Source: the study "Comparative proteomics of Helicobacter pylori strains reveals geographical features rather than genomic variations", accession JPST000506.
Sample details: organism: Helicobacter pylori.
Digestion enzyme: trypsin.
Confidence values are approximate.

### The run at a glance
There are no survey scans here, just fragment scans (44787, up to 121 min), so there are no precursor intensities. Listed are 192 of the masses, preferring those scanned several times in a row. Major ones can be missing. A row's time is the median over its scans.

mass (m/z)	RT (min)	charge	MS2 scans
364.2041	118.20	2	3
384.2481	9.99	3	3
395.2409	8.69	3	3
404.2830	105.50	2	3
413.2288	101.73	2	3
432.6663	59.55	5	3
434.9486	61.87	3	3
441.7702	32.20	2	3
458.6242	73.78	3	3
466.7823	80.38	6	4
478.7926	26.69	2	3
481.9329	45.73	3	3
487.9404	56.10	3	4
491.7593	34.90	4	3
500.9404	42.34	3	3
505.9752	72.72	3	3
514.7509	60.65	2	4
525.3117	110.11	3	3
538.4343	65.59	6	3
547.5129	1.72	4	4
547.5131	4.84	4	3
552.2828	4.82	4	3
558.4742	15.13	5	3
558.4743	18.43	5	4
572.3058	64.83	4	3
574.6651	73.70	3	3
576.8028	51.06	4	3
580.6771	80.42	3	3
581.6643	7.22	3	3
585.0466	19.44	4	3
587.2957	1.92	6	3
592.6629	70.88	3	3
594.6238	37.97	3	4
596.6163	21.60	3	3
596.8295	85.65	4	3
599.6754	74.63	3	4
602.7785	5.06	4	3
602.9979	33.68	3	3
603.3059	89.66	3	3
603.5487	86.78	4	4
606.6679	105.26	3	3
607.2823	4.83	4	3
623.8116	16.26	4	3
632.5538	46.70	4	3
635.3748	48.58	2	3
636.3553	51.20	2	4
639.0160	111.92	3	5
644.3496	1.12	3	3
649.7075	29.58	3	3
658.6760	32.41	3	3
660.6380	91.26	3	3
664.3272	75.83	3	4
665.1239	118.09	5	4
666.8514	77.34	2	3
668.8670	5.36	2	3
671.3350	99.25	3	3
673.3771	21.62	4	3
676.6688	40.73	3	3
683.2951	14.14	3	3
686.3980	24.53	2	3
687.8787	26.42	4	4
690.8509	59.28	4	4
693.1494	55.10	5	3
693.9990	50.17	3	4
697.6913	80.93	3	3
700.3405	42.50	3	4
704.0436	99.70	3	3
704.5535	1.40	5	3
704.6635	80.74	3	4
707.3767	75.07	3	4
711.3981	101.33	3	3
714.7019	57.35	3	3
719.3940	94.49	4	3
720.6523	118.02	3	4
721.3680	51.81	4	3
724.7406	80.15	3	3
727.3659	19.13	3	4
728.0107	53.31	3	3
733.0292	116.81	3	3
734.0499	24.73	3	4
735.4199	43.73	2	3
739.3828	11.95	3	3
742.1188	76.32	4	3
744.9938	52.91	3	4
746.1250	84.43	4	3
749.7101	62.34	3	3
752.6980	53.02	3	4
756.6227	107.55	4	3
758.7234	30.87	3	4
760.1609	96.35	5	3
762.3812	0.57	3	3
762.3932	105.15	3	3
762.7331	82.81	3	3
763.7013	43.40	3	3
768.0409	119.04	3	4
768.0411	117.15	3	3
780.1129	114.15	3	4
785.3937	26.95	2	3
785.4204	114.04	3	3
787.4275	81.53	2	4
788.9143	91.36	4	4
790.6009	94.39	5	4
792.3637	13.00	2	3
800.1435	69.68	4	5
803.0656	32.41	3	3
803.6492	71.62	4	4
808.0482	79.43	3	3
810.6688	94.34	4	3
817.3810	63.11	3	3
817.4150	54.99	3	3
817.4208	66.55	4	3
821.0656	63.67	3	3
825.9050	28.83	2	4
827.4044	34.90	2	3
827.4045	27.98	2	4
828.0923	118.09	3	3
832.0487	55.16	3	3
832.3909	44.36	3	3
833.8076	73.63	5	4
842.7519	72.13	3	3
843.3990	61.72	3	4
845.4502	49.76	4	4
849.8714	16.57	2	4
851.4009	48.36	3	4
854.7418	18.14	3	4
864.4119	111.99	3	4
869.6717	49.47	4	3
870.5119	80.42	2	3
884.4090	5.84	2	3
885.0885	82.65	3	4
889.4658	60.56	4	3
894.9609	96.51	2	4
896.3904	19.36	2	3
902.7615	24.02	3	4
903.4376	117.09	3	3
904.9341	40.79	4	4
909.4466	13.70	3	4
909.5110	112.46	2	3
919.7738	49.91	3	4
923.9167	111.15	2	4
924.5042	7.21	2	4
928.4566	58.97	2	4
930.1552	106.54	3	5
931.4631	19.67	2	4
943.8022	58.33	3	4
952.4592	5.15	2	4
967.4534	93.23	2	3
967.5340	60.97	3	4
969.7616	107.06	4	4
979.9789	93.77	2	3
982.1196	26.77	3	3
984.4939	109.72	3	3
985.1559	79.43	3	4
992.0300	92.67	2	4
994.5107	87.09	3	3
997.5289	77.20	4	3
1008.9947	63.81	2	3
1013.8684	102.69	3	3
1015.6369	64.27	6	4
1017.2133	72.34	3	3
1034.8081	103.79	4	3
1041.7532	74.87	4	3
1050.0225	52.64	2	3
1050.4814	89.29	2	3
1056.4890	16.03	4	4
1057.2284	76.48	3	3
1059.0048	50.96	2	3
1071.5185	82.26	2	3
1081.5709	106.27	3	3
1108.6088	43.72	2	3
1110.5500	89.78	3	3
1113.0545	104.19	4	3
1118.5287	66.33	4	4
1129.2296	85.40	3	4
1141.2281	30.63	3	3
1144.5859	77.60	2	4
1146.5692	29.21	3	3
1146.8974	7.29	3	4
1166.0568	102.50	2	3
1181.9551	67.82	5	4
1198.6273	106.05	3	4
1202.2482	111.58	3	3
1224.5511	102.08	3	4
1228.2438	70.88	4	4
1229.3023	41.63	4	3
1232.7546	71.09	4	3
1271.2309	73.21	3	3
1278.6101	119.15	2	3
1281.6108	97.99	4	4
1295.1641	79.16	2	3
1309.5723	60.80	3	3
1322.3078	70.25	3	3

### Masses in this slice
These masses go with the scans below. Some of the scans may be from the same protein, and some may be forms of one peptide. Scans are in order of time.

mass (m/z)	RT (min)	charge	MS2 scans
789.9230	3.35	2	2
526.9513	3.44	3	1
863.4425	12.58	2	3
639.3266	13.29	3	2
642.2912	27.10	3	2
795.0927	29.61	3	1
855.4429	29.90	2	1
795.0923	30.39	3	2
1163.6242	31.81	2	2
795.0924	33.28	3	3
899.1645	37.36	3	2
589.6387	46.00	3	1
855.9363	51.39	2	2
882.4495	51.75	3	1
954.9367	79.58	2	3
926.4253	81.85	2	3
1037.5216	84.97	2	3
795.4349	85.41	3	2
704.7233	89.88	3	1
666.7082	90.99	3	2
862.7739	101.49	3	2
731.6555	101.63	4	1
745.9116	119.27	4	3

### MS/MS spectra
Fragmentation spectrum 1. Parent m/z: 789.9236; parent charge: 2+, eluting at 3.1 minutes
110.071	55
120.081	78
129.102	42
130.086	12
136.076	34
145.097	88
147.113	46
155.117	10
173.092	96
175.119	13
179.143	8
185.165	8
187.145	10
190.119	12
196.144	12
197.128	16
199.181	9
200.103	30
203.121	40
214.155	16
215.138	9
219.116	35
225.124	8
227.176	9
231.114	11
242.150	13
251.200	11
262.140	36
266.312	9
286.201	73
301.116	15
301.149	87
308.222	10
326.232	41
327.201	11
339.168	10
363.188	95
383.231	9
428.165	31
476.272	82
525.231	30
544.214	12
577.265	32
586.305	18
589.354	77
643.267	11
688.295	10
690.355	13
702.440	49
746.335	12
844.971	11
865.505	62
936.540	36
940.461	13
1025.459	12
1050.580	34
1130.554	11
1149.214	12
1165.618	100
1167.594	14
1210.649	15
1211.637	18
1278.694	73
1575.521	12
Marked peaks: 129.102 -> y1-H2O, 130.086 -> y1-NH3, 136.076 -> imm Y, 145.097 -> a2, 147.113 -> y1, 173.092 -> b2, 187.145 -> int. LT-CO, 197.128 -> int. LT-H2O, 199.181 -> int. IL-CO, 200.103 -> int. AQ, 214.155 -> int. QL-CO, 215.138 -> int. LT, 227.176 -> int. IL, 242.150 -> int. QL, 262.140 -> y2, 301.116 -> int. DNA, 301.149 -> b3, 363.188 -> y3, 476.272 -> y4, 589.354 -> y5, 702.440 -> y6, 865.505 -> y7, 936.540 -> y8, 1050.580 -> y9, 1165.618 -> y10, 1278.694 -> y11
Rank 1: TAQLDNAYILLTDK
Assignment confidence: 0.99
Alternatives: none close

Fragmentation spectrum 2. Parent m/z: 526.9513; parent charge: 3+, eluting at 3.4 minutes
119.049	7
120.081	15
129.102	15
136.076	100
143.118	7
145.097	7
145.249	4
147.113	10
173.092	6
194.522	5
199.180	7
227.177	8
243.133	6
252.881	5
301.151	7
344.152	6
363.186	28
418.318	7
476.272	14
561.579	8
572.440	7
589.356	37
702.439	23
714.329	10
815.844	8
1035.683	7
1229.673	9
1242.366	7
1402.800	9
Same neutral mass as scan 1, at another charge and at about the same time. Shared peaks include that scan's b2, b3, y1, y3, y4, y5 and y6.
Marked peaks: 129.102 -> y1-H2O, 136.076 -> imm Y, 145.097 -> a2, 147.113 -> y1, 173.092 -> b2, 199.180 -> int. IL-CO, 227.177 -> int. IL, 301.151 -> b3, 363.186 -> y3, 476.272 -> y4, 589.356 -> y5, 702.439 -> y6
Rank 1: TAQLDNAYILLTDK
Assignment confidence: 0.99
Alternatives: none close

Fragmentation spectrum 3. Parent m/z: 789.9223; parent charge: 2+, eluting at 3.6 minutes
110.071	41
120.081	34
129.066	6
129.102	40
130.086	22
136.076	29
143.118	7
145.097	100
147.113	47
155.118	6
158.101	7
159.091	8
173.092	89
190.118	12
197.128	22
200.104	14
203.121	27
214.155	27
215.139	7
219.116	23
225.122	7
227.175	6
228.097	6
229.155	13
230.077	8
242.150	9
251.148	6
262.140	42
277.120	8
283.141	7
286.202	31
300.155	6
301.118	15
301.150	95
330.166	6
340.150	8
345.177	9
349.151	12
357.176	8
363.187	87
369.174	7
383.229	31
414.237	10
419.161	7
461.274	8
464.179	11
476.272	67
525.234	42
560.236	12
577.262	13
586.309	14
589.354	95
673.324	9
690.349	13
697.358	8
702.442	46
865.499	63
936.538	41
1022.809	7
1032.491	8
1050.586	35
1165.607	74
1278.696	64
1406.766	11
Same neutral mass as scan 2, at another charge and at about the same time. Shared peaks include that scan's b2, b3, y1, y3, y4, y5 and y6.
Marked peaks: 129.102 -> y1-H2O, 130.086 -> y1-NH3, 136.076 -> imm Y, 145.097 -> a2, 147.113 -> y1, 173.092 -> b2, 197.128 -> int. LT-H2O, 200.104 -> int. AQ, 214.155 -> int. QL-CO, 215.139 -> int. LT, 227.175 -> int. IL, 230.077 -> int. DN, 242.150 -> int. QL, 262.140 -> y2, 283.141 -> b3-H2O, 301.118 -> int. DNA, 301.150 -> b3, 330.166 -> int. LTD, 345.177 -> y3-H2O, 349.151 -> int. NAY, 357.176 -> int. QLD, 363.187 -> y3, 414.237 -> b4, 461.274 -> int. AYIL, 464.179 -> int. DNAY, 476.272 -> y4, 589.354 -> y5, 702.442 -> y6, 865.499 -> y7, 936.538 -> y8, 1050.586 -> y9, 1165.607 -> y10, 1278.696 -> y11, 1406.766 -> y12
Rank 1: TAQLDNAYILLTDK
Assignment confidence: 0.99
Alternatives: none close

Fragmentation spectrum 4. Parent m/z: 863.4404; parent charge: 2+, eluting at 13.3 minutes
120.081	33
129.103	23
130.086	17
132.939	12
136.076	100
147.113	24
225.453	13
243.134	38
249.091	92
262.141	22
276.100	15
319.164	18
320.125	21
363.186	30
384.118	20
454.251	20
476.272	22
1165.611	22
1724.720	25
Relative to scan 1, this peptide measures about 147.03 Da heavier. The peaks in common include scan 1's y1, y2, y3, y4 and y10. Moved by the same mass: that scan's b2 to 320.125 (b3 here).
Marked peaks: 129.103 -> y1-H2O, 130.086 -> y1-NH3, 136.076 -> imm Y, 147.113 -> y1, 249.091 -> b2, 262.141 -> y2, 320.125 -> b3, 363.186 -> y3, 476.272 -> y4, 1165.611 -> y10
Rank 1: M(ox)TAQLDNAYILLTDK
Assignment confidence: 0.99
Alternatives: none close

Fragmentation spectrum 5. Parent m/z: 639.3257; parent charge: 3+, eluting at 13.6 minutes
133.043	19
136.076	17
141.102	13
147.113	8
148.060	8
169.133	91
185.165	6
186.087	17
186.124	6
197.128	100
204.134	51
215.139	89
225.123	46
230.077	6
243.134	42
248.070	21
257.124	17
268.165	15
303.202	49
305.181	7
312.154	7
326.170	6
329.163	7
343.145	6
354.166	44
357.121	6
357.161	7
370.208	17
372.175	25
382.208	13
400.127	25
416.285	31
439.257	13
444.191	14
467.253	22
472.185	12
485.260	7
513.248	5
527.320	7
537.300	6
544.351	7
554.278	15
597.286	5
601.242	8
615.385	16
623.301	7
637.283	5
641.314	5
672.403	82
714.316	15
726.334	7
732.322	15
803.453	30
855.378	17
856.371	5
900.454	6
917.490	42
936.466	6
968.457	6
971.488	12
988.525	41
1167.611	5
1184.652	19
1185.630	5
Marked peaks: none made
Rank 1: no peptide assigned

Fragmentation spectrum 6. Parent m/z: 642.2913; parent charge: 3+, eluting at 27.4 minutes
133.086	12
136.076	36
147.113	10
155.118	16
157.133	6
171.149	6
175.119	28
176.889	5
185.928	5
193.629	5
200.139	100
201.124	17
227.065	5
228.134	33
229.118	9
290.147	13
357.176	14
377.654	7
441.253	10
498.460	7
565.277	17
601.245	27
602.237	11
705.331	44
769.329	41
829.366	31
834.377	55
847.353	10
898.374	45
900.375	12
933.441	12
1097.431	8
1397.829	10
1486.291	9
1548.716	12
Marked peaks: 175.119 -> y1, 200.139 -> a2, 201.124 -> int. LD-CO, 228.134 -> b2, 229.118 -> int. LD, 290.147 -> y2, 357.176 -> b3, 565.277 -> y4, 601.245 -> b5, 705.331 -> y6-CH4SO, 769.329 -> y6, 829.366 -> b7, 834.377 -> y7-CH4SO, 898.374 -> y7, 933.441 -> y8-CH4SO
Rank 1: (cam)-GIEDELDVVEGM(ox)QFDR
Assignment confidence: 0.70
Alternatives: none close

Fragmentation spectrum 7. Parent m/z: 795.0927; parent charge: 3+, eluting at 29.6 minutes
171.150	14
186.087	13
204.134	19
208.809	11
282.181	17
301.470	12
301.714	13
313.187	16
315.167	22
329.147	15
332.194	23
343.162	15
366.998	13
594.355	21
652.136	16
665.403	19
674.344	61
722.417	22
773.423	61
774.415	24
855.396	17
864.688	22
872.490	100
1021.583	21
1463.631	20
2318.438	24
Marked peaks: none made
Rank 1: no peptide assigned

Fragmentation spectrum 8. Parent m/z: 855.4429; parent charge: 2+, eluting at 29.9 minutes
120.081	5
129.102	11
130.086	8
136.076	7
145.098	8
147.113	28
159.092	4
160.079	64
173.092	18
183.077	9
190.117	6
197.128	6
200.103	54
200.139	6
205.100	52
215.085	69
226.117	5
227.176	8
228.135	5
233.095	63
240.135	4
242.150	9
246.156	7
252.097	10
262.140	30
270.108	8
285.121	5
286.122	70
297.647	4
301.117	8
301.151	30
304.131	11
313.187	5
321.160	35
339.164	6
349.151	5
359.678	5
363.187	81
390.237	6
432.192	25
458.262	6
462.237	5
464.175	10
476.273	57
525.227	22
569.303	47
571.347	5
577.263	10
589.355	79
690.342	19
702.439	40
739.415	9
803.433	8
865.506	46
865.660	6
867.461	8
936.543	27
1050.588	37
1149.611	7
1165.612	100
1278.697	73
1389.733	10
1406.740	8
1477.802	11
Against scan 4, the neutral mass is about 15.99 Da lighter. Shared peaks include scan 4's y1, y2, y3, y4 and y10. Moved by the same mass: scan 4's b2 to 233.095, b3 to 304.131.
Marked peaks: 129.102 -> y1-H2O, 130.086 -> y1-NH3, 136.076 -> imm Y, 145.098 -> int. TA-CO, 147.113 -> y1, 173.092 -> int. TA, 200.103 -> int. AQ, 205.100 -> a2, 215.085 -> b2-H2O, 227.176 -> int. IL, 233.095 -> b2, 242.150 -> int. QL, 262.140 -> y2, 286.122 -> b3-H2O, 301.117 -> int. DNA, 301.151 -> int. TAQ, 304.131 -> b3, 313.187 -> int. AQL, 349.151 -> int. NAY, 363.187 -> y3, 390.237 -> int. YIL, 432.192 -> b4, 458.262 -> y4-H2O, 462.237 -> int. NAYI, 464.175 -> int. DNAY, 476.273 -> y4, 571.347 -> y5-H2O, 589.355 -> y5, 702.439 -> y6, 865.506 -> y7, 936.543 -> y8, 1050.588 -> y9, 1165.612 -> y10, 1278.697 -> y11, 1389.733 -> y12-NH3, 1406.740 -> y12, 1477.802 -> y13
Rank 1: MTAQLDNAYILLTDK
Assignment confidence: 0.99
Alternatives: none close

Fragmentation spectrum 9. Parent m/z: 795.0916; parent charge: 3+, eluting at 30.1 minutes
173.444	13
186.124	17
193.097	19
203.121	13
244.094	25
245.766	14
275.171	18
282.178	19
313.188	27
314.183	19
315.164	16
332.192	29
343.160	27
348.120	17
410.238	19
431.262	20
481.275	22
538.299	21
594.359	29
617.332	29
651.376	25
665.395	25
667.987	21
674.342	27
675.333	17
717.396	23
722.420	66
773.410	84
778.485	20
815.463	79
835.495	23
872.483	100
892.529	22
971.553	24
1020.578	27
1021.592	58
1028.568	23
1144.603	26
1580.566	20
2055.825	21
Marked peaks: 186.124 -> y1-H2O, 244.094 -> int. NE, 282.178 -> b3, 313.188 -> int. LAQ, 314.183 -> y2-H2O, 315.164 -> y2-NH3, 332.192 -> y2, 343.160 -> int. VNE, 410.238 -> int. PLAQ, 431.262 -> y3, 481.275 -> b5, 594.359 -> b6, 665.395 -> b7, 674.342 -> y5, 773.410 -> y6, 778.485 -> b8, 872.483 -> y7, 892.529 -> b9, 971.553 -> y8, 1020.578 -> b11, 1028.568 -> y9
Rank 1: APLAQIAINAGYDGGVVVNEVQK(cam)
Assignment confidence: 0.65
Alternatives: none close

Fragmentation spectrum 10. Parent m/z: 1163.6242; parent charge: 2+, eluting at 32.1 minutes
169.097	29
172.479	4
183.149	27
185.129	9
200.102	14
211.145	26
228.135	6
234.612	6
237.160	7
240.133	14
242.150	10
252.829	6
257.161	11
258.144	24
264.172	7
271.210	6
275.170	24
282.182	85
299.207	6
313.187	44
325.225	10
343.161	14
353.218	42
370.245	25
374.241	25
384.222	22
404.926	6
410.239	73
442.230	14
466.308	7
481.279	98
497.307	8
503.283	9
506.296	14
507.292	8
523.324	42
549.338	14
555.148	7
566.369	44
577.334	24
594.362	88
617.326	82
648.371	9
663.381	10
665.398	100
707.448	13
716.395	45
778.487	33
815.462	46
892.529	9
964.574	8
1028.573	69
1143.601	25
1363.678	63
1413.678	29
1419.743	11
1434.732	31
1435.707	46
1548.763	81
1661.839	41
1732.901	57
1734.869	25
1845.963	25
Marked peaks: 169.097 -> b2, 183.149 -> int. PL-CO, 185.129 -> int. LA, 200.102 -> int. AQ, 211.145 -> int. PL, 228.135 -> int. IN, 242.150 -> int. QI, 257.161 -> y2-H2O, 258.144 -> y2-NH3, 264.172 -> b3-H2O, 275.170 -> y2, 282.182 -> b3, 313.187 -> int. LAQ, 325.225 -> a4, 343.161 -> int. VNE, 353.218 -> b4, 374.241 -> y3, 384.222 -> int. AQIA, 410.239 -> int. PLAQ, 442.230 -> int. VVNE, 481.279 -> b5, 503.283 -> y4, 523.324 -> int. PLAQI, 566.369 -> a6, 577.334 -> b6-NH3, 594.362 -> b6, 617.326 -> y5, 648.371 -> b7-NH3, 665.398 -> b7, 716.395 -> y6, 778.487 -> b8, 815.462 -> y7, 892.529 -> b9, 1028.573 -> y10, 1143.601 -> y11, 1363.678 -> y13, 1434.732 -> y14, 1548.763 -> y15, 1661.839 -> y16, 1732.901 -> y17, 1845.963 -> y18
Rank 1: APLAQIAINAGYDGGVVVNEVQK
Assignment confidence: 0.99
Alternatives: none close

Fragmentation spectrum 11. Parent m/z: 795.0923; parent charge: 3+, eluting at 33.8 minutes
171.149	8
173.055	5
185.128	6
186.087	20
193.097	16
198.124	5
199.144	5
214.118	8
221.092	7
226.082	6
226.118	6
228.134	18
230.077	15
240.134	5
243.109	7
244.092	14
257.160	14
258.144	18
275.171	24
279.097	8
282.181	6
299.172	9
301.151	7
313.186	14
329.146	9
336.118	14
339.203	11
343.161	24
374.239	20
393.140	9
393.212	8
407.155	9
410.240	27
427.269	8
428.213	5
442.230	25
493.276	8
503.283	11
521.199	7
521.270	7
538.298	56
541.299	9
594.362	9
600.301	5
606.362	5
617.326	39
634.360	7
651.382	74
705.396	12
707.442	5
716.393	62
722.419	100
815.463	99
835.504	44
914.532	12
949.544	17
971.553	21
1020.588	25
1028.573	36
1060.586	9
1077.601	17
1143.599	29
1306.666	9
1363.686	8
Relative to scan 10, this peptide measures about 57.02 Da heavier. Shared peaks include scan 10's y3, y4, y5, y6, y7, y10, y11 and y13. Shifted by that mass: that scan's b2 to 226.118, b3 to 339.203, b4 to 410.240, b5 to 538.298, b6 to 651.382.
Marked peaks: 171.149 -> int. VV-CO, 173.055 -> int. DG, 185.128 -> int. LA, 186.087 -> int. NA, 193.097 -> int. GY-CO, 198.124 -> a2, 199.144 -> int. VV, 214.118 -> int. VN, 221.092 -> int. GY, 226.082 -> int. NE-H2O, 226.118 -> b2, 228.134 -> int. IN, 230.077 -> int. DGG, 243.109 -> int. NAG, 244.092 -> int. NE, 257.160 -> y2-H2O, 258.144 -> y2-NH3, 275.171 -> y2, 279.097 -> int. YD, 282.181 -> int. PLA, 299.172 -> int. AIN, 313.186 -> int. LAQ, 329.146 -> int. DGGV, 336.118 -> int. GYD, 339.203 -> b3, 343.161 -> int. VNE, 374.239 -> y3, 393.140 -> int. GYDG, 407.155 -> int. AGYD, 410.240 -> b4, 442.230 -> int. VVNE, 503.283 -> y4, 521.270 -> b5-NH3, 538.298 -> b5, 594.362 -> int. PLAQIA, 600.301 -> y5-NH3, 617.326 -> y5, 634.360 -> b6-NH3, 651.382 -> b6, 705.396 -> b7-NH3, 716.393 -> y6, 722.419 -> b7, 815.463 -> y7, 835.504 -> b8, 914.532 -> y8, 949.544 -> b9, 971.553 -> y9, 1020.588 -> b10, 1028.573 -> y10, 1060.586 -> b11-NH3, 1077.601 -> b11, 1143.599 -> y11, 1306.666 -> y12, 1363.686 -> y13
Rank 1: (cam)-APLAQIAINAGYDGGVVVNEVQK
Assignment confidence: 0.70
Alternatives: none close

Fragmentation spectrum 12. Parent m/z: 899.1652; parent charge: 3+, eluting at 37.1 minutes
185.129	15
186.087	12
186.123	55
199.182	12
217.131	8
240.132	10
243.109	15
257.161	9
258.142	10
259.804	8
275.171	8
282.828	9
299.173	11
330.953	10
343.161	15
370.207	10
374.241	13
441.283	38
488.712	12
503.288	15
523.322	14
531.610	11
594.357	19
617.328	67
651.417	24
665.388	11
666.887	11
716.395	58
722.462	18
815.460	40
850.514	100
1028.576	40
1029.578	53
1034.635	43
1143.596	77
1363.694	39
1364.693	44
Marked peaks: 185.129 -> int. LA, 186.087 -> int. NA, 243.109 -> int. NAG, 257.161 -> y2-H2O, 258.142 -> y2-NH3, 275.171 -> y2, 299.173 -> int. AIN, 343.161 -> int. VNE, 370.207 -> int. AINA, 374.241 -> y3, 441.283 -> b4, 503.288 -> y4, 523.322 -> int. PLAQI, 594.357 -> int. PLAQIA, 617.328 -> y5, 651.417 -> b6, 716.395 -> y6, 722.462 -> b7, 815.460 -> y7, 850.514 -> b8, 1028.576 -> y10, 1034.635 -> b10, 1143.596 -> y11, 1363.694 -> y13, 1364.693 -> y13 iso1
Rank 1: (cam)-AIKAPLAQIAINAGYDGGVVVNEVQK
Assignment confidence: 0.45
Alternatives: AIK(cam)APLAQIAINAGYDGGVVVNEVQK [0.30]
Localization is not certain.

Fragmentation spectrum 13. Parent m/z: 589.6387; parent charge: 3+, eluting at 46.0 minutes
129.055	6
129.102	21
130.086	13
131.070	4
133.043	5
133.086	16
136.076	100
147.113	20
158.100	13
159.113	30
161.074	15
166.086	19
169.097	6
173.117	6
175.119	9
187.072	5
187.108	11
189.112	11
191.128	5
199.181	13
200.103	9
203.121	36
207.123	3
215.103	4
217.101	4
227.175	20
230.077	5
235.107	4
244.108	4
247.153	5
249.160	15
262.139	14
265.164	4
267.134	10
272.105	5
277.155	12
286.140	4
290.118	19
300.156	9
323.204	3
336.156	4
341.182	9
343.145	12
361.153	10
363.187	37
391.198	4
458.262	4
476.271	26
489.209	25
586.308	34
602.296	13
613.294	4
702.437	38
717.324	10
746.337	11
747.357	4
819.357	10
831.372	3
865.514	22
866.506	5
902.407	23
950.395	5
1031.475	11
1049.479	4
Compared with scan 8, the neutral mass is about 57.02 Da heavier. Shared peaks include scan 8's y1, y2, y3, y4, y6 and y7. Moved by the same mass: that scan's b2 to 290.118, b3 to 361.153, b4 to 489.209.
Marked peaks: 129.102 -> y1-H2O, 130.086 -> y1-NH3, 136.076 -> imm Y, 147.113 -> y1, 161.074 -> a1, 199.181 -> int. IL-CO, 200.103 -> int. AQ, 227.175 -> int. IL, 230.077 -> int. DN, 235.107 -> int. AY, 249.160 -> int. YI-CO, 262.139 -> y2, 272.105 -> b2-H2O, 277.155 -> int. YI, 290.118 -> b2, 343.145 -> b3-H2O, 361.153 -> b3, 363.187 -> y3, 458.262 -> y4-H2O, 476.271 -> y4, 489.209 -> b4, 602.296 -> b5, 702.437 -> y6, 717.324 -> b6, 831.372 -> b7, 865.514 -> y7, 866.506 -> y7 iso1, 902.407 -> b8
Rank 1: (cam)-MTAQLDNAYILLTDK
Assignment confidence: 0.65
Alternatives: M(cam)TAQLDNAYILLTDK [0.05]
Localization is not certain.

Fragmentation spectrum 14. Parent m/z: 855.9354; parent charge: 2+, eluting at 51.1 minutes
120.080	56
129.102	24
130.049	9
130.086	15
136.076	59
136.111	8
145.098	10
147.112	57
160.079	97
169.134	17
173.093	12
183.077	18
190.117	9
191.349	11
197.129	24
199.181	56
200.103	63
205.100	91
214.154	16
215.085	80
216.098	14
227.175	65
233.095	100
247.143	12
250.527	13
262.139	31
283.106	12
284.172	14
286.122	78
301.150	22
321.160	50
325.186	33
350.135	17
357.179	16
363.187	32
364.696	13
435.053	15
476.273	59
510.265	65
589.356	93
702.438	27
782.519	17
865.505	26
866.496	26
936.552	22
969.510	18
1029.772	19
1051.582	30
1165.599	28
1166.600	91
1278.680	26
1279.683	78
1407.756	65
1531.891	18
Against scan 8, this peptide measures about 0.98 Da heavier. The peaks in common include scan 8's y1, y2, y3, y4, y5, y6, y7 and y8. Shifted by that mass: scan 8's y9 to 1051.582, y10 to 1166.600, y11 to 1279.683.
Marked peaks: 129.102 -> y1-H2O, 130.086 -> y1-NH3, 136.076 -> imm Y, 145.098 -> int. TA-CO, 147.112 -> y1, 173.093 -> int. TA, 199.181 -> int. IL-CO, 200.103 -> int. AQ, 205.100 -> a2, 215.085 -> b2-H2O, 227.175 -> int. IL, 233.095 -> b2, 262.139 -> y2, 286.122 -> b3-H2O, 301.150 -> int. TAQ, 350.135 -> int. N(deam)AY, 357.179 -> int. QLD, 363.187 -> y3, 476.273 -> y4, 589.356 -> y5, 702.438 -> y6, 865.505 -> y7, 866.496 -> y7 iso1, 936.552 -> y8, 1051.582 -> y9, 1166.600 -> y10, 1279.683 -> y11, 1407.756 -> y12
Rank 1: MTAQLDN(deam)AYILLTDK
Assignment confidence: 0.98
Alternatives: none close

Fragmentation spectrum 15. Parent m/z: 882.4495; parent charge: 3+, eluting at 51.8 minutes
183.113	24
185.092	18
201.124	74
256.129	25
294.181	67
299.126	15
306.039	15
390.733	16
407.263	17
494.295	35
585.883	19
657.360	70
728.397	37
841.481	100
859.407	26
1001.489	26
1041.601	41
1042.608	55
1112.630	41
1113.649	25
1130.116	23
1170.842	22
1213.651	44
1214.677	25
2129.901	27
Marked peaks: 183.113 -> int. TV-H2O, 201.124 -> int. TV, 294.181 -> y2, 407.263 -> y3, 494.295 -> y4, 657.360 -> y5, 728.397 -> y6, 841.481 -> y7, 859.407 -> b8, 1001.489 -> b10, 1041.601 -> y9, 1112.630 -> y10, 1113.649 -> y10 iso1
Rank 1: (cam)-EVASKTADAAGDGTTTATVLAYSIFK
Assignment confidence: 0.15
Alternatives: EVASK(cam)TADAAGDGTTTATVLAYSIFK [0.10]; EVASKTAD(cam)AAGDGTTTATVLAYSIFK [0.05]; E(cam)VASKTADAAGDGTTTATVLAYSIFK [0.05]
Localization is not certain.

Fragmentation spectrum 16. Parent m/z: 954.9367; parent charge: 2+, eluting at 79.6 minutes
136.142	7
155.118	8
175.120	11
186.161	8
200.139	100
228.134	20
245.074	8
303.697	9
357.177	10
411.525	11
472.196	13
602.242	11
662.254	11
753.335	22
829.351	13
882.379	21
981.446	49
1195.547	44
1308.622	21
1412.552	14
Marked peaks: 175.120 -> y1, 200.139 -> a2, 228.134 -> b2, 245.074 -> int. ED, 357.177 -> b3, 472.196 -> b4, 753.335 -> y6, 829.351 -> b7, 882.379 -> y7, 981.446 -> y8, 1195.547 -> y10, 1308.622 -> y11
Rank 1: (cam)-GIEDELDVVEGMQFDR
Assignment confidence: 0.70
Alternatives: none close

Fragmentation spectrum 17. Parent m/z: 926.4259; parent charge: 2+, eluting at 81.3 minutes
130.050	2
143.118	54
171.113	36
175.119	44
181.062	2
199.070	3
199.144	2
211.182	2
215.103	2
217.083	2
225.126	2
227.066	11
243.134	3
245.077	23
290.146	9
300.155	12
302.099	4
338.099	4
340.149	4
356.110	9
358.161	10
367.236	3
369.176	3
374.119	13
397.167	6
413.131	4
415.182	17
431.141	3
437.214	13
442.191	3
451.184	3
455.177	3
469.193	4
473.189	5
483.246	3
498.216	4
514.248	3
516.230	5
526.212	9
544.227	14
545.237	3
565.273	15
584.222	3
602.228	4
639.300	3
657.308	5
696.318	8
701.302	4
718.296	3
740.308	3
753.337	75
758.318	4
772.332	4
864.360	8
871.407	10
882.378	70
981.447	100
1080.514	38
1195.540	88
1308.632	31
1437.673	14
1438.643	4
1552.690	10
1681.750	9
Marked peaks: 143.118 -> a2, 171.113 -> b2, 175.119 -> y1, 199.144 -> int. VV, 215.103 -> int. DV, 217.083 -> int. ED-CO, 225.126 -> int. IE-H2O, 227.066 -> int. ED-H2O, 243.134 -> int. IE, 245.077 -> int. ED, 290.146 -> y2, 300.155 -> b3, 340.149 -> int. IED-H2O, 356.110 -> int. EDE-H2O, 358.161 -> int. IED, 374.119 -> int. EDE, 397.167 -> b4-H2O, 415.182 -> b4, 437.214 -> y3, 473.189 -> int. DELD, 516.230 -> a5, 526.212 -> b5-H2O, 544.227 -> b5, 545.237 -> b5 iso1, 565.273 -> y4, 639.300 -> b6-H2O, 657.308 -> b6, 696.318 -> y5, 753.337 -> y6, 772.332 -> b7, 864.360 -> y7-H2O, 871.407 -> b8, 882.378 -> y7, 981.447 -> y8, 1080.514 -> y9, 1195.540 -> y10, 1308.632 -> y11, 1437.673 -> y12, 1552.690 -> y13, 1681.750 -> y14
Rank 1: GIEDELDVVEGMQFDR
Assignment confidence: 0.99
Alternatives: none close

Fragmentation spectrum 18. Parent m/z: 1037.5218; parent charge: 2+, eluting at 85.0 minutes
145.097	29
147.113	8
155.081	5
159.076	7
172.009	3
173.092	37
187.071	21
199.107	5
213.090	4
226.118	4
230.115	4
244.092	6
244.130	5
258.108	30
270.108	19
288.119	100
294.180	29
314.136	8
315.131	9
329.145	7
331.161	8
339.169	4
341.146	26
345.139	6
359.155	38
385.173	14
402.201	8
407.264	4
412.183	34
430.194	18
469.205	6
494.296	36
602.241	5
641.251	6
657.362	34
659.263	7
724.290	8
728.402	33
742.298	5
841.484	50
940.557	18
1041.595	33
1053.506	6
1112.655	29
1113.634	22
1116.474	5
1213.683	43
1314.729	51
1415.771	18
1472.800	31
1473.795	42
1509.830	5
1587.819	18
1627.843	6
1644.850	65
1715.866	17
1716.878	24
Marked peaks: 145.097 -> a2, 147.113 -> y1, 155.081 -> b2-H2O, 159.076 -> int. GT, 173.092 -> b2, 187.071 -> int. AD, 244.092 -> int. AGD, 258.108 -> int. ADA, 270.108 -> b3-H2O, 288.119 -> b3, 294.180 -> y2, 315.131 -> int. DAAG, 329.145 -> int. ADAA, 331.161 -> a4, 341.146 -> b4-H2O, 359.155 -> b4, 402.201 -> a5, 407.264 -> y3, 412.183 -> b5-H2O, 430.194 -> b5, 469.205 -> b6-H2O, 494.296 -> y4, 602.241 -> b7, 641.251 -> b8-H2O, 657.362 -> y5, 659.263 -> b8, 728.402 -> y6, 742.298 -> b9-H2O, 841.484 -> y7, 940.557 -> y8, 1041.595 -> y9, 1116.474 -> b13-H2O, 1213.683 -> y11, 1314.729 -> y12, 1415.771 -> y13, 1472.800 -> y14, 1473.795 -> y14 iso1, 1587.819 -> y15, 1627.843 -> y16-NH3, 1644.850 -> y16, 1715.866 -> y17, 1716.878 -> y17 iso1
Rank 1: TADAAGDGTTTATVLAYSIFK
Assignment confidence: 0.99
Alternatives: none close

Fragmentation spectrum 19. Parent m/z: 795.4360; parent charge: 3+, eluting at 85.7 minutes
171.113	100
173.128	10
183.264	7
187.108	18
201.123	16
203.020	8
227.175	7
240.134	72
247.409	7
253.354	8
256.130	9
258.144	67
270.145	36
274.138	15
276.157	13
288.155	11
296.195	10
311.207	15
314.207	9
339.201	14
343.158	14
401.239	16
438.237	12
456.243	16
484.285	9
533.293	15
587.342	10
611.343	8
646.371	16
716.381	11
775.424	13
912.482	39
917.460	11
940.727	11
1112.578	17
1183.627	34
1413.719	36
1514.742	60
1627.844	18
Marked peaks: 171.113 -> b2, 173.128 -> int. SL-CO, 187.108 -> int. VS, 201.123 -> int. SL, 227.175 -> int. LL, 240.134 -> b3-H2O, 256.130 -> int. SVS-H2O, 258.144 -> b3, 270.145 -> int. SSL-H2O, 274.138 -> int. SVS, 276.157 -> y2, 288.155 -> int. SSL, 296.195 -> int. SLL-H2O, 314.207 -> int. SLL, 339.201 -> b4-H2O, 401.239 -> int. SSLL, 533.293 -> y4, 646.371 -> y5, 775.424 -> y6, 912.482 -> y7, 1112.578 -> y9, 1183.627 -> y10, 1413.719 -> y12, 1514.742 -> y13, 1627.844 -> y14
Rank 1: AVSVSSLLLTTEATVHEIKEEK
Assignment confidence: 0.99
Alternatives: none close

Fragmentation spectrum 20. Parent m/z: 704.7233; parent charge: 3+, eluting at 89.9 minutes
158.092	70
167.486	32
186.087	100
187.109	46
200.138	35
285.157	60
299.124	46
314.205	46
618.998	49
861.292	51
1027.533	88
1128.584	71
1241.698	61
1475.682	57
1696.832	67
Marked peaks: 158.092 -> a2, 186.087 -> b2, 187.109 -> int. VS, 285.157 -> b3, 314.205 -> int. SLL, 1027.533 -> y9, 1128.584 -> y10, 1241.698 -> y11
Rank 1: NAVSVSSLLLTTEATVHEIK
Assignment confidence: 0.90
Alternatives: none close

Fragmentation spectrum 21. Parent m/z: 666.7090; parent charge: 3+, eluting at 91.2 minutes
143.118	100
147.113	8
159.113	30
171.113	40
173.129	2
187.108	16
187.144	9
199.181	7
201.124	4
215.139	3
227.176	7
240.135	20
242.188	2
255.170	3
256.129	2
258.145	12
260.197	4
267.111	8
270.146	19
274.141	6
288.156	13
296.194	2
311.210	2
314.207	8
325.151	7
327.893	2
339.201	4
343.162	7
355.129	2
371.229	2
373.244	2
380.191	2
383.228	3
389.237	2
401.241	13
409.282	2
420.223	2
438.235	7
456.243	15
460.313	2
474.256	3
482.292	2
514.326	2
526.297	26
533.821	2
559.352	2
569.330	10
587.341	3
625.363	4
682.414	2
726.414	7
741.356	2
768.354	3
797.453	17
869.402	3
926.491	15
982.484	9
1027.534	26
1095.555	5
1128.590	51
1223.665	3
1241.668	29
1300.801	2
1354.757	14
Compared with scan 20, the neutral mass is about 114.04 Da lighter. Shared peaks include scan 20's y9 and y10. Shifted by that mass: that scan's b3 to 171.113 (b2 here).
Marked peaks: 143.118 -> a2, 147.113 -> y1, 159.113 -> int. VS-CO, 171.113 -> b2, 173.129 -> int. SL-CO, 187.108 -> int. VS, 187.144 -> int. LT-CO, 199.181 -> int. LL-CO, 201.124 -> int. SL, 215.139 -> int. LT, 227.176 -> int. LL, 240.135 -> b3-H2O, 242.188 -> y2-H2O, 256.129 -> int. SVS-H2O, 258.145 -> b3, 260.197 -> y2, 267.111 -> int. HE, 270.146 -> int. SSL-H2O, 274.141 -> int. SVS, 288.156 -> int. SSL, 296.194 -> int. SLL-H2O, 314.207 -> int. SLL, 339.201 -> b4-H2O, 371.229 -> y3-H2O, 380.191 -> int. HEI, 389.237 -> y3, 401.241 -> int. SSLL, 526.297 -> y4, 625.363 -> y5, 726.414 -> y6, 797.453 -> y7, 926.491 -> y8, 1027.534 -> y9, 1128.590 -> y10, 1223.665 -> y11-H2O, 1241.668 -> y11, 1354.757 -> y12
Rank 1: AVSVSSLLLTTEATVHEIK
Assignment confidence: 0.99
Alternatives: none close

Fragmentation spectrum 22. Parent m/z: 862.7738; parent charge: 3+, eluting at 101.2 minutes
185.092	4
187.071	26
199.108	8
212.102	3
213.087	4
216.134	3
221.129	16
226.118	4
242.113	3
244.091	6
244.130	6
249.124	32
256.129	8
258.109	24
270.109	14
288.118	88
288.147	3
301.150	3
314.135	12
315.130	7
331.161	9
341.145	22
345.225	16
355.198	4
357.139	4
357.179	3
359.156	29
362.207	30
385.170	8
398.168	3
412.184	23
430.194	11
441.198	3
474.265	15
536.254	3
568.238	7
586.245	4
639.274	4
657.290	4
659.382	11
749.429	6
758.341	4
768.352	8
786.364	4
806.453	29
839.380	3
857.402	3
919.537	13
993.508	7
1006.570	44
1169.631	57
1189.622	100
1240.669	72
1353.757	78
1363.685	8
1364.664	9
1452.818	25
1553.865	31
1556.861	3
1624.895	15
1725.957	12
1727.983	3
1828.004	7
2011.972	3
Compared with scan 18, this peptide measures about 512.27 Da heavier. Recurring here: scan 18's b3, b4 and b5. Moved by the same mass: scan 18's y1 to 659.382 (y5 here), y2 to 806.453 (y6 here), y3 to 919.537 (y7 here), y4 to 1006.570 (y8 here), y5 to 1169.631 (y9 here).
Marked peaks: 187.071 -> int. AD, 244.091 -> int. AGD, 258.109 -> int. ADA, 270.109 -> b3-H2O, 288.118 -> b3, 315.130 -> int. DAAG, 331.161 -> a4, 341.145 -> b4-H2O, 345.225 -> y3, 359.156 -> b4, 412.184 -> b5-H2O, 430.194 -> b5, 474.265 -> y4, 659.382 -> y5, 806.453 -> y6, 919.537 -> y7, 1006.570 -> y8, 1169.631 -> y9, 1240.669 -> y10, 1353.757 -> y11, 1452.818 -> y12, 1553.865 -> y13, 1624.895 -> y14, 1725.957 -> y15
Rank 1: TADAAGDGTTTATVLAYSIFK(cam)EGLR
Assignment confidence: 0.85
Alternatives: none close

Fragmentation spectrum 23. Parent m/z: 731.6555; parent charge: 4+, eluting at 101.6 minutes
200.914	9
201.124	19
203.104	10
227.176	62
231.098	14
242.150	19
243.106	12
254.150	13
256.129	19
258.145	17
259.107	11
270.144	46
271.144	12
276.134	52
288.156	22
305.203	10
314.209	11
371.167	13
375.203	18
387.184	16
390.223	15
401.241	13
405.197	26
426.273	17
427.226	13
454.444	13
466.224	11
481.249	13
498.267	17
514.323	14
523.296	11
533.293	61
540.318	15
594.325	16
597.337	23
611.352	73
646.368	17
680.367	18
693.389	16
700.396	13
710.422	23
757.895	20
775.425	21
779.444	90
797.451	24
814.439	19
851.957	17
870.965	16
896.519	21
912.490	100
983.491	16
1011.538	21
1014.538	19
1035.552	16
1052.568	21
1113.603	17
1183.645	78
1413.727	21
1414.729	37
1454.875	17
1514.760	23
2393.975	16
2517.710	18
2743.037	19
Against scan 19, the neutral mass is about 539.31 Da heavier. The peaks in common include that scan's y4, y5, y6, y7, y12 and y13. Moved by the same mass: scan 19's b2 to 710.422 (b7 here), b3 to 797.451 (b8 here).
Marked peaks: 201.124 -> int. SL, 203.104 -> y3^2, 227.176 -> int. LL, 231.098 -> int. TE, 242.150 -> int. LQ, 243.106 -> int. QN, 258.145 -> y2-H2O, 270.144 -> int. SSL-H2O, 271.144 -> int. SSL-H2O iso1, 288.156 -> int. SSL, 314.209 -> int. SLL, 387.184 -> y3-H2O, 401.241 -> int. SSLL, 405.197 -> y3, 426.273 -> b4, 427.226 -> int. ALQN, 523.296 -> b5-NH3, 533.293 -> y4, 540.318 -> b5, 594.325 -> b6-NH3, 611.352 -> b6, 646.368 -> y5, 693.389 -> b7-NH3, 710.422 -> b7, 757.895 -> y13^2, 775.425 -> y6, 779.444 -> b8-H2O, 797.451 -> b8, 814.439 -> y14^2, 870.965 -> y15^2, 896.519 -> b9, 912.490 -> y7, 1011.538 -> y8, 1014.538 -> y18^2, 1052.568 -> b11-H2O, 1183.645 -> b12, 1413.727 -> y12, 1514.760 -> y13
Rank 1: IALQNAVSVSSLLLTTEATVHEIKEEK
Assignment confidence: 0.99
Alternatives: none close

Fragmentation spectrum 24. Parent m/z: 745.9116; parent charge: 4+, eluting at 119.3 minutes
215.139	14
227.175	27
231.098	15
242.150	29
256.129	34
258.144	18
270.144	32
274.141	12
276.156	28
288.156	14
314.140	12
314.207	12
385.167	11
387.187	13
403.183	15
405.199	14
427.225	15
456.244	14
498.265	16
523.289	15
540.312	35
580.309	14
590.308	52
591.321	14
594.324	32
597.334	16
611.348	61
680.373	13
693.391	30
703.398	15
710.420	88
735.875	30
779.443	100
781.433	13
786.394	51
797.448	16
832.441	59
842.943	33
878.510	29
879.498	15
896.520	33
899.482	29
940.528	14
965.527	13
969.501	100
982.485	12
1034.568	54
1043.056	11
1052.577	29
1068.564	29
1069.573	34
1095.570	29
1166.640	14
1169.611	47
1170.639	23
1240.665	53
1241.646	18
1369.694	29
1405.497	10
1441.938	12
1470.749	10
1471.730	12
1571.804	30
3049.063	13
Compared with scan 23, this peptide measures about 57.02 Da heavier. Recurring here: that scan's b5, b6, b7, b8, b9 and y3. Moved by the same mass: scan 23's y4 to 590.308, y5 to 703.398, y6 to 832.441, y7 to 969.501, y8 to 1068.564.
Marked peaks: 215.139 -> int. LT, 227.175 -> int. LL, 231.098 -> int. TE, 242.150 -> int. LQ, 256.129 -> int. SVS-H2O, 258.144 -> y2-H2O, 270.144 -> int. SSL-H2O, 274.141 -> int. SVS, 276.156 -> y2, 288.156 -> int. SSL, 314.140 -> int. QNA, 314.207 -> int. SLL, 387.187 -> y3-H2O, 403.183 -> int. TTEA, 405.199 -> y3, 427.225 -> int. ALQN, 523.289 -> b5-NH3, 540.312 -> b5, 590.308 -> y4, 591.321 -> y4 iso1, 594.324 -> b6-NH3, 611.348 -> b6, 693.391 -> b7-NH3, 703.398 -> y5, 710.420 -> b7, 735.875 -> y12^2, 779.443 -> b8-H2O, 786.394 -> y13^2, 797.448 -> b8, 832.441 -> y6, 842.943 -> y14^2, 878.510 -> b9-H2O, 879.498 -> b9-NH3, 896.520 -> b9, 899.482 -> y15^2, 965.527 -> b10-H2O, 969.501 -> y7, 1043.056 -> y18^2, 1052.577 -> b11-H2O, 1068.564 -> y8, 1069.573 -> y8 iso1, 1166.640 -> b12-NH3, 1169.611 -> y9, 1240.665 -> y10, 1369.694 -> y11, 1470.749 -> y12, 1471.730 -> y12 iso1, 1571.804 -> y13
Rank 1: IALQNAVSVSSLLLTTEATVHEIK(cam)EEK
Assignment confidence: 0.90
Alternatives: none close

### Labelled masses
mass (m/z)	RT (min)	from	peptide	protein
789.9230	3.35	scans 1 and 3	TAQLDNAYILLTDK	groEL
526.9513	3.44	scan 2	TAQLDNAYILLTDK	groEL
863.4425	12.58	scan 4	M(ox)TAQLDNAYILLTDK	groEL
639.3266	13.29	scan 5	unlabelled	-
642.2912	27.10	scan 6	(cam)-GIEDELDVVEGM(ox)QFDR (uncertain)	groEL, if the peptide is right
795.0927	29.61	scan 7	unlabelled	-
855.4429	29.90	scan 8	MTAQLDNAYILLTDK	groEL
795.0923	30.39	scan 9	APLAQIAINAGYDGGVVVNEVQK(cam) (uncertain)	a variant or close relative of groEL, if the peptide is right
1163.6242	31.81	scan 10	APLAQIAINAGYDGGVVVNEVQK	a variant or close relative of groEL
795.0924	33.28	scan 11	(cam)-APLAQIAINAGYDGGVVVNEVQK (uncertain)	a variant or close relative of groEL, if the peptide is right
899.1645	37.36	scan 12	(cam)-AIKAPLAQIAINAGYDGGVVVNEVQK (only a guess)	a variant or close relative of groEL, if the peptide is right
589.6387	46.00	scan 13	(cam)-MTAQLDNAYILLTDK (uncertain)	groEL, if the peptide is right
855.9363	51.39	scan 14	MTAQLDN(deam)AYILLTDK	groEL
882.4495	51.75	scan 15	(cam)-EVASKTADAAGDGTTTATVLAYSIFK (only a guess)	groEL, if the peptide is right
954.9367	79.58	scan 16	(cam)-GIEDELDVVEGMQFDR (uncertain)	groEL, if the peptide is right
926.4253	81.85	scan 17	GIEDELDVVEGMQFDR	groEL
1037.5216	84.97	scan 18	TADAAGDGTTTATVLAYSIFK	groEL
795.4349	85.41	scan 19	AVSVSSLLLTTEATVHEIKEEK	groEL
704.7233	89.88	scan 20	NAVSVSSLLLTTEATVHEIK	groEL
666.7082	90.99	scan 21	AVSVSSLLLTTEATVHEIK	groEL
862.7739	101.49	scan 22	TADAAGDGTTTATVLAYSIFK(cam)EGLR	groEL
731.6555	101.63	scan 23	IALQNAVSVSSLLLTTEATVHEIKEEK	groEL
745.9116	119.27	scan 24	IALQNAVSVSSLLLTTEATVHEIK(cam)EEK	groEL

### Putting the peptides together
- Scans 1, 2, 3, 4, 8, 10, 14, 17, 18, 19, 20, 21, 22, 23 and 24: 10 peptides of Chaperonin GroEL (groEL, P42383) or of its close relatives. Scans 6, 9, 11, 12, 13, 15 and 16 may belong here too.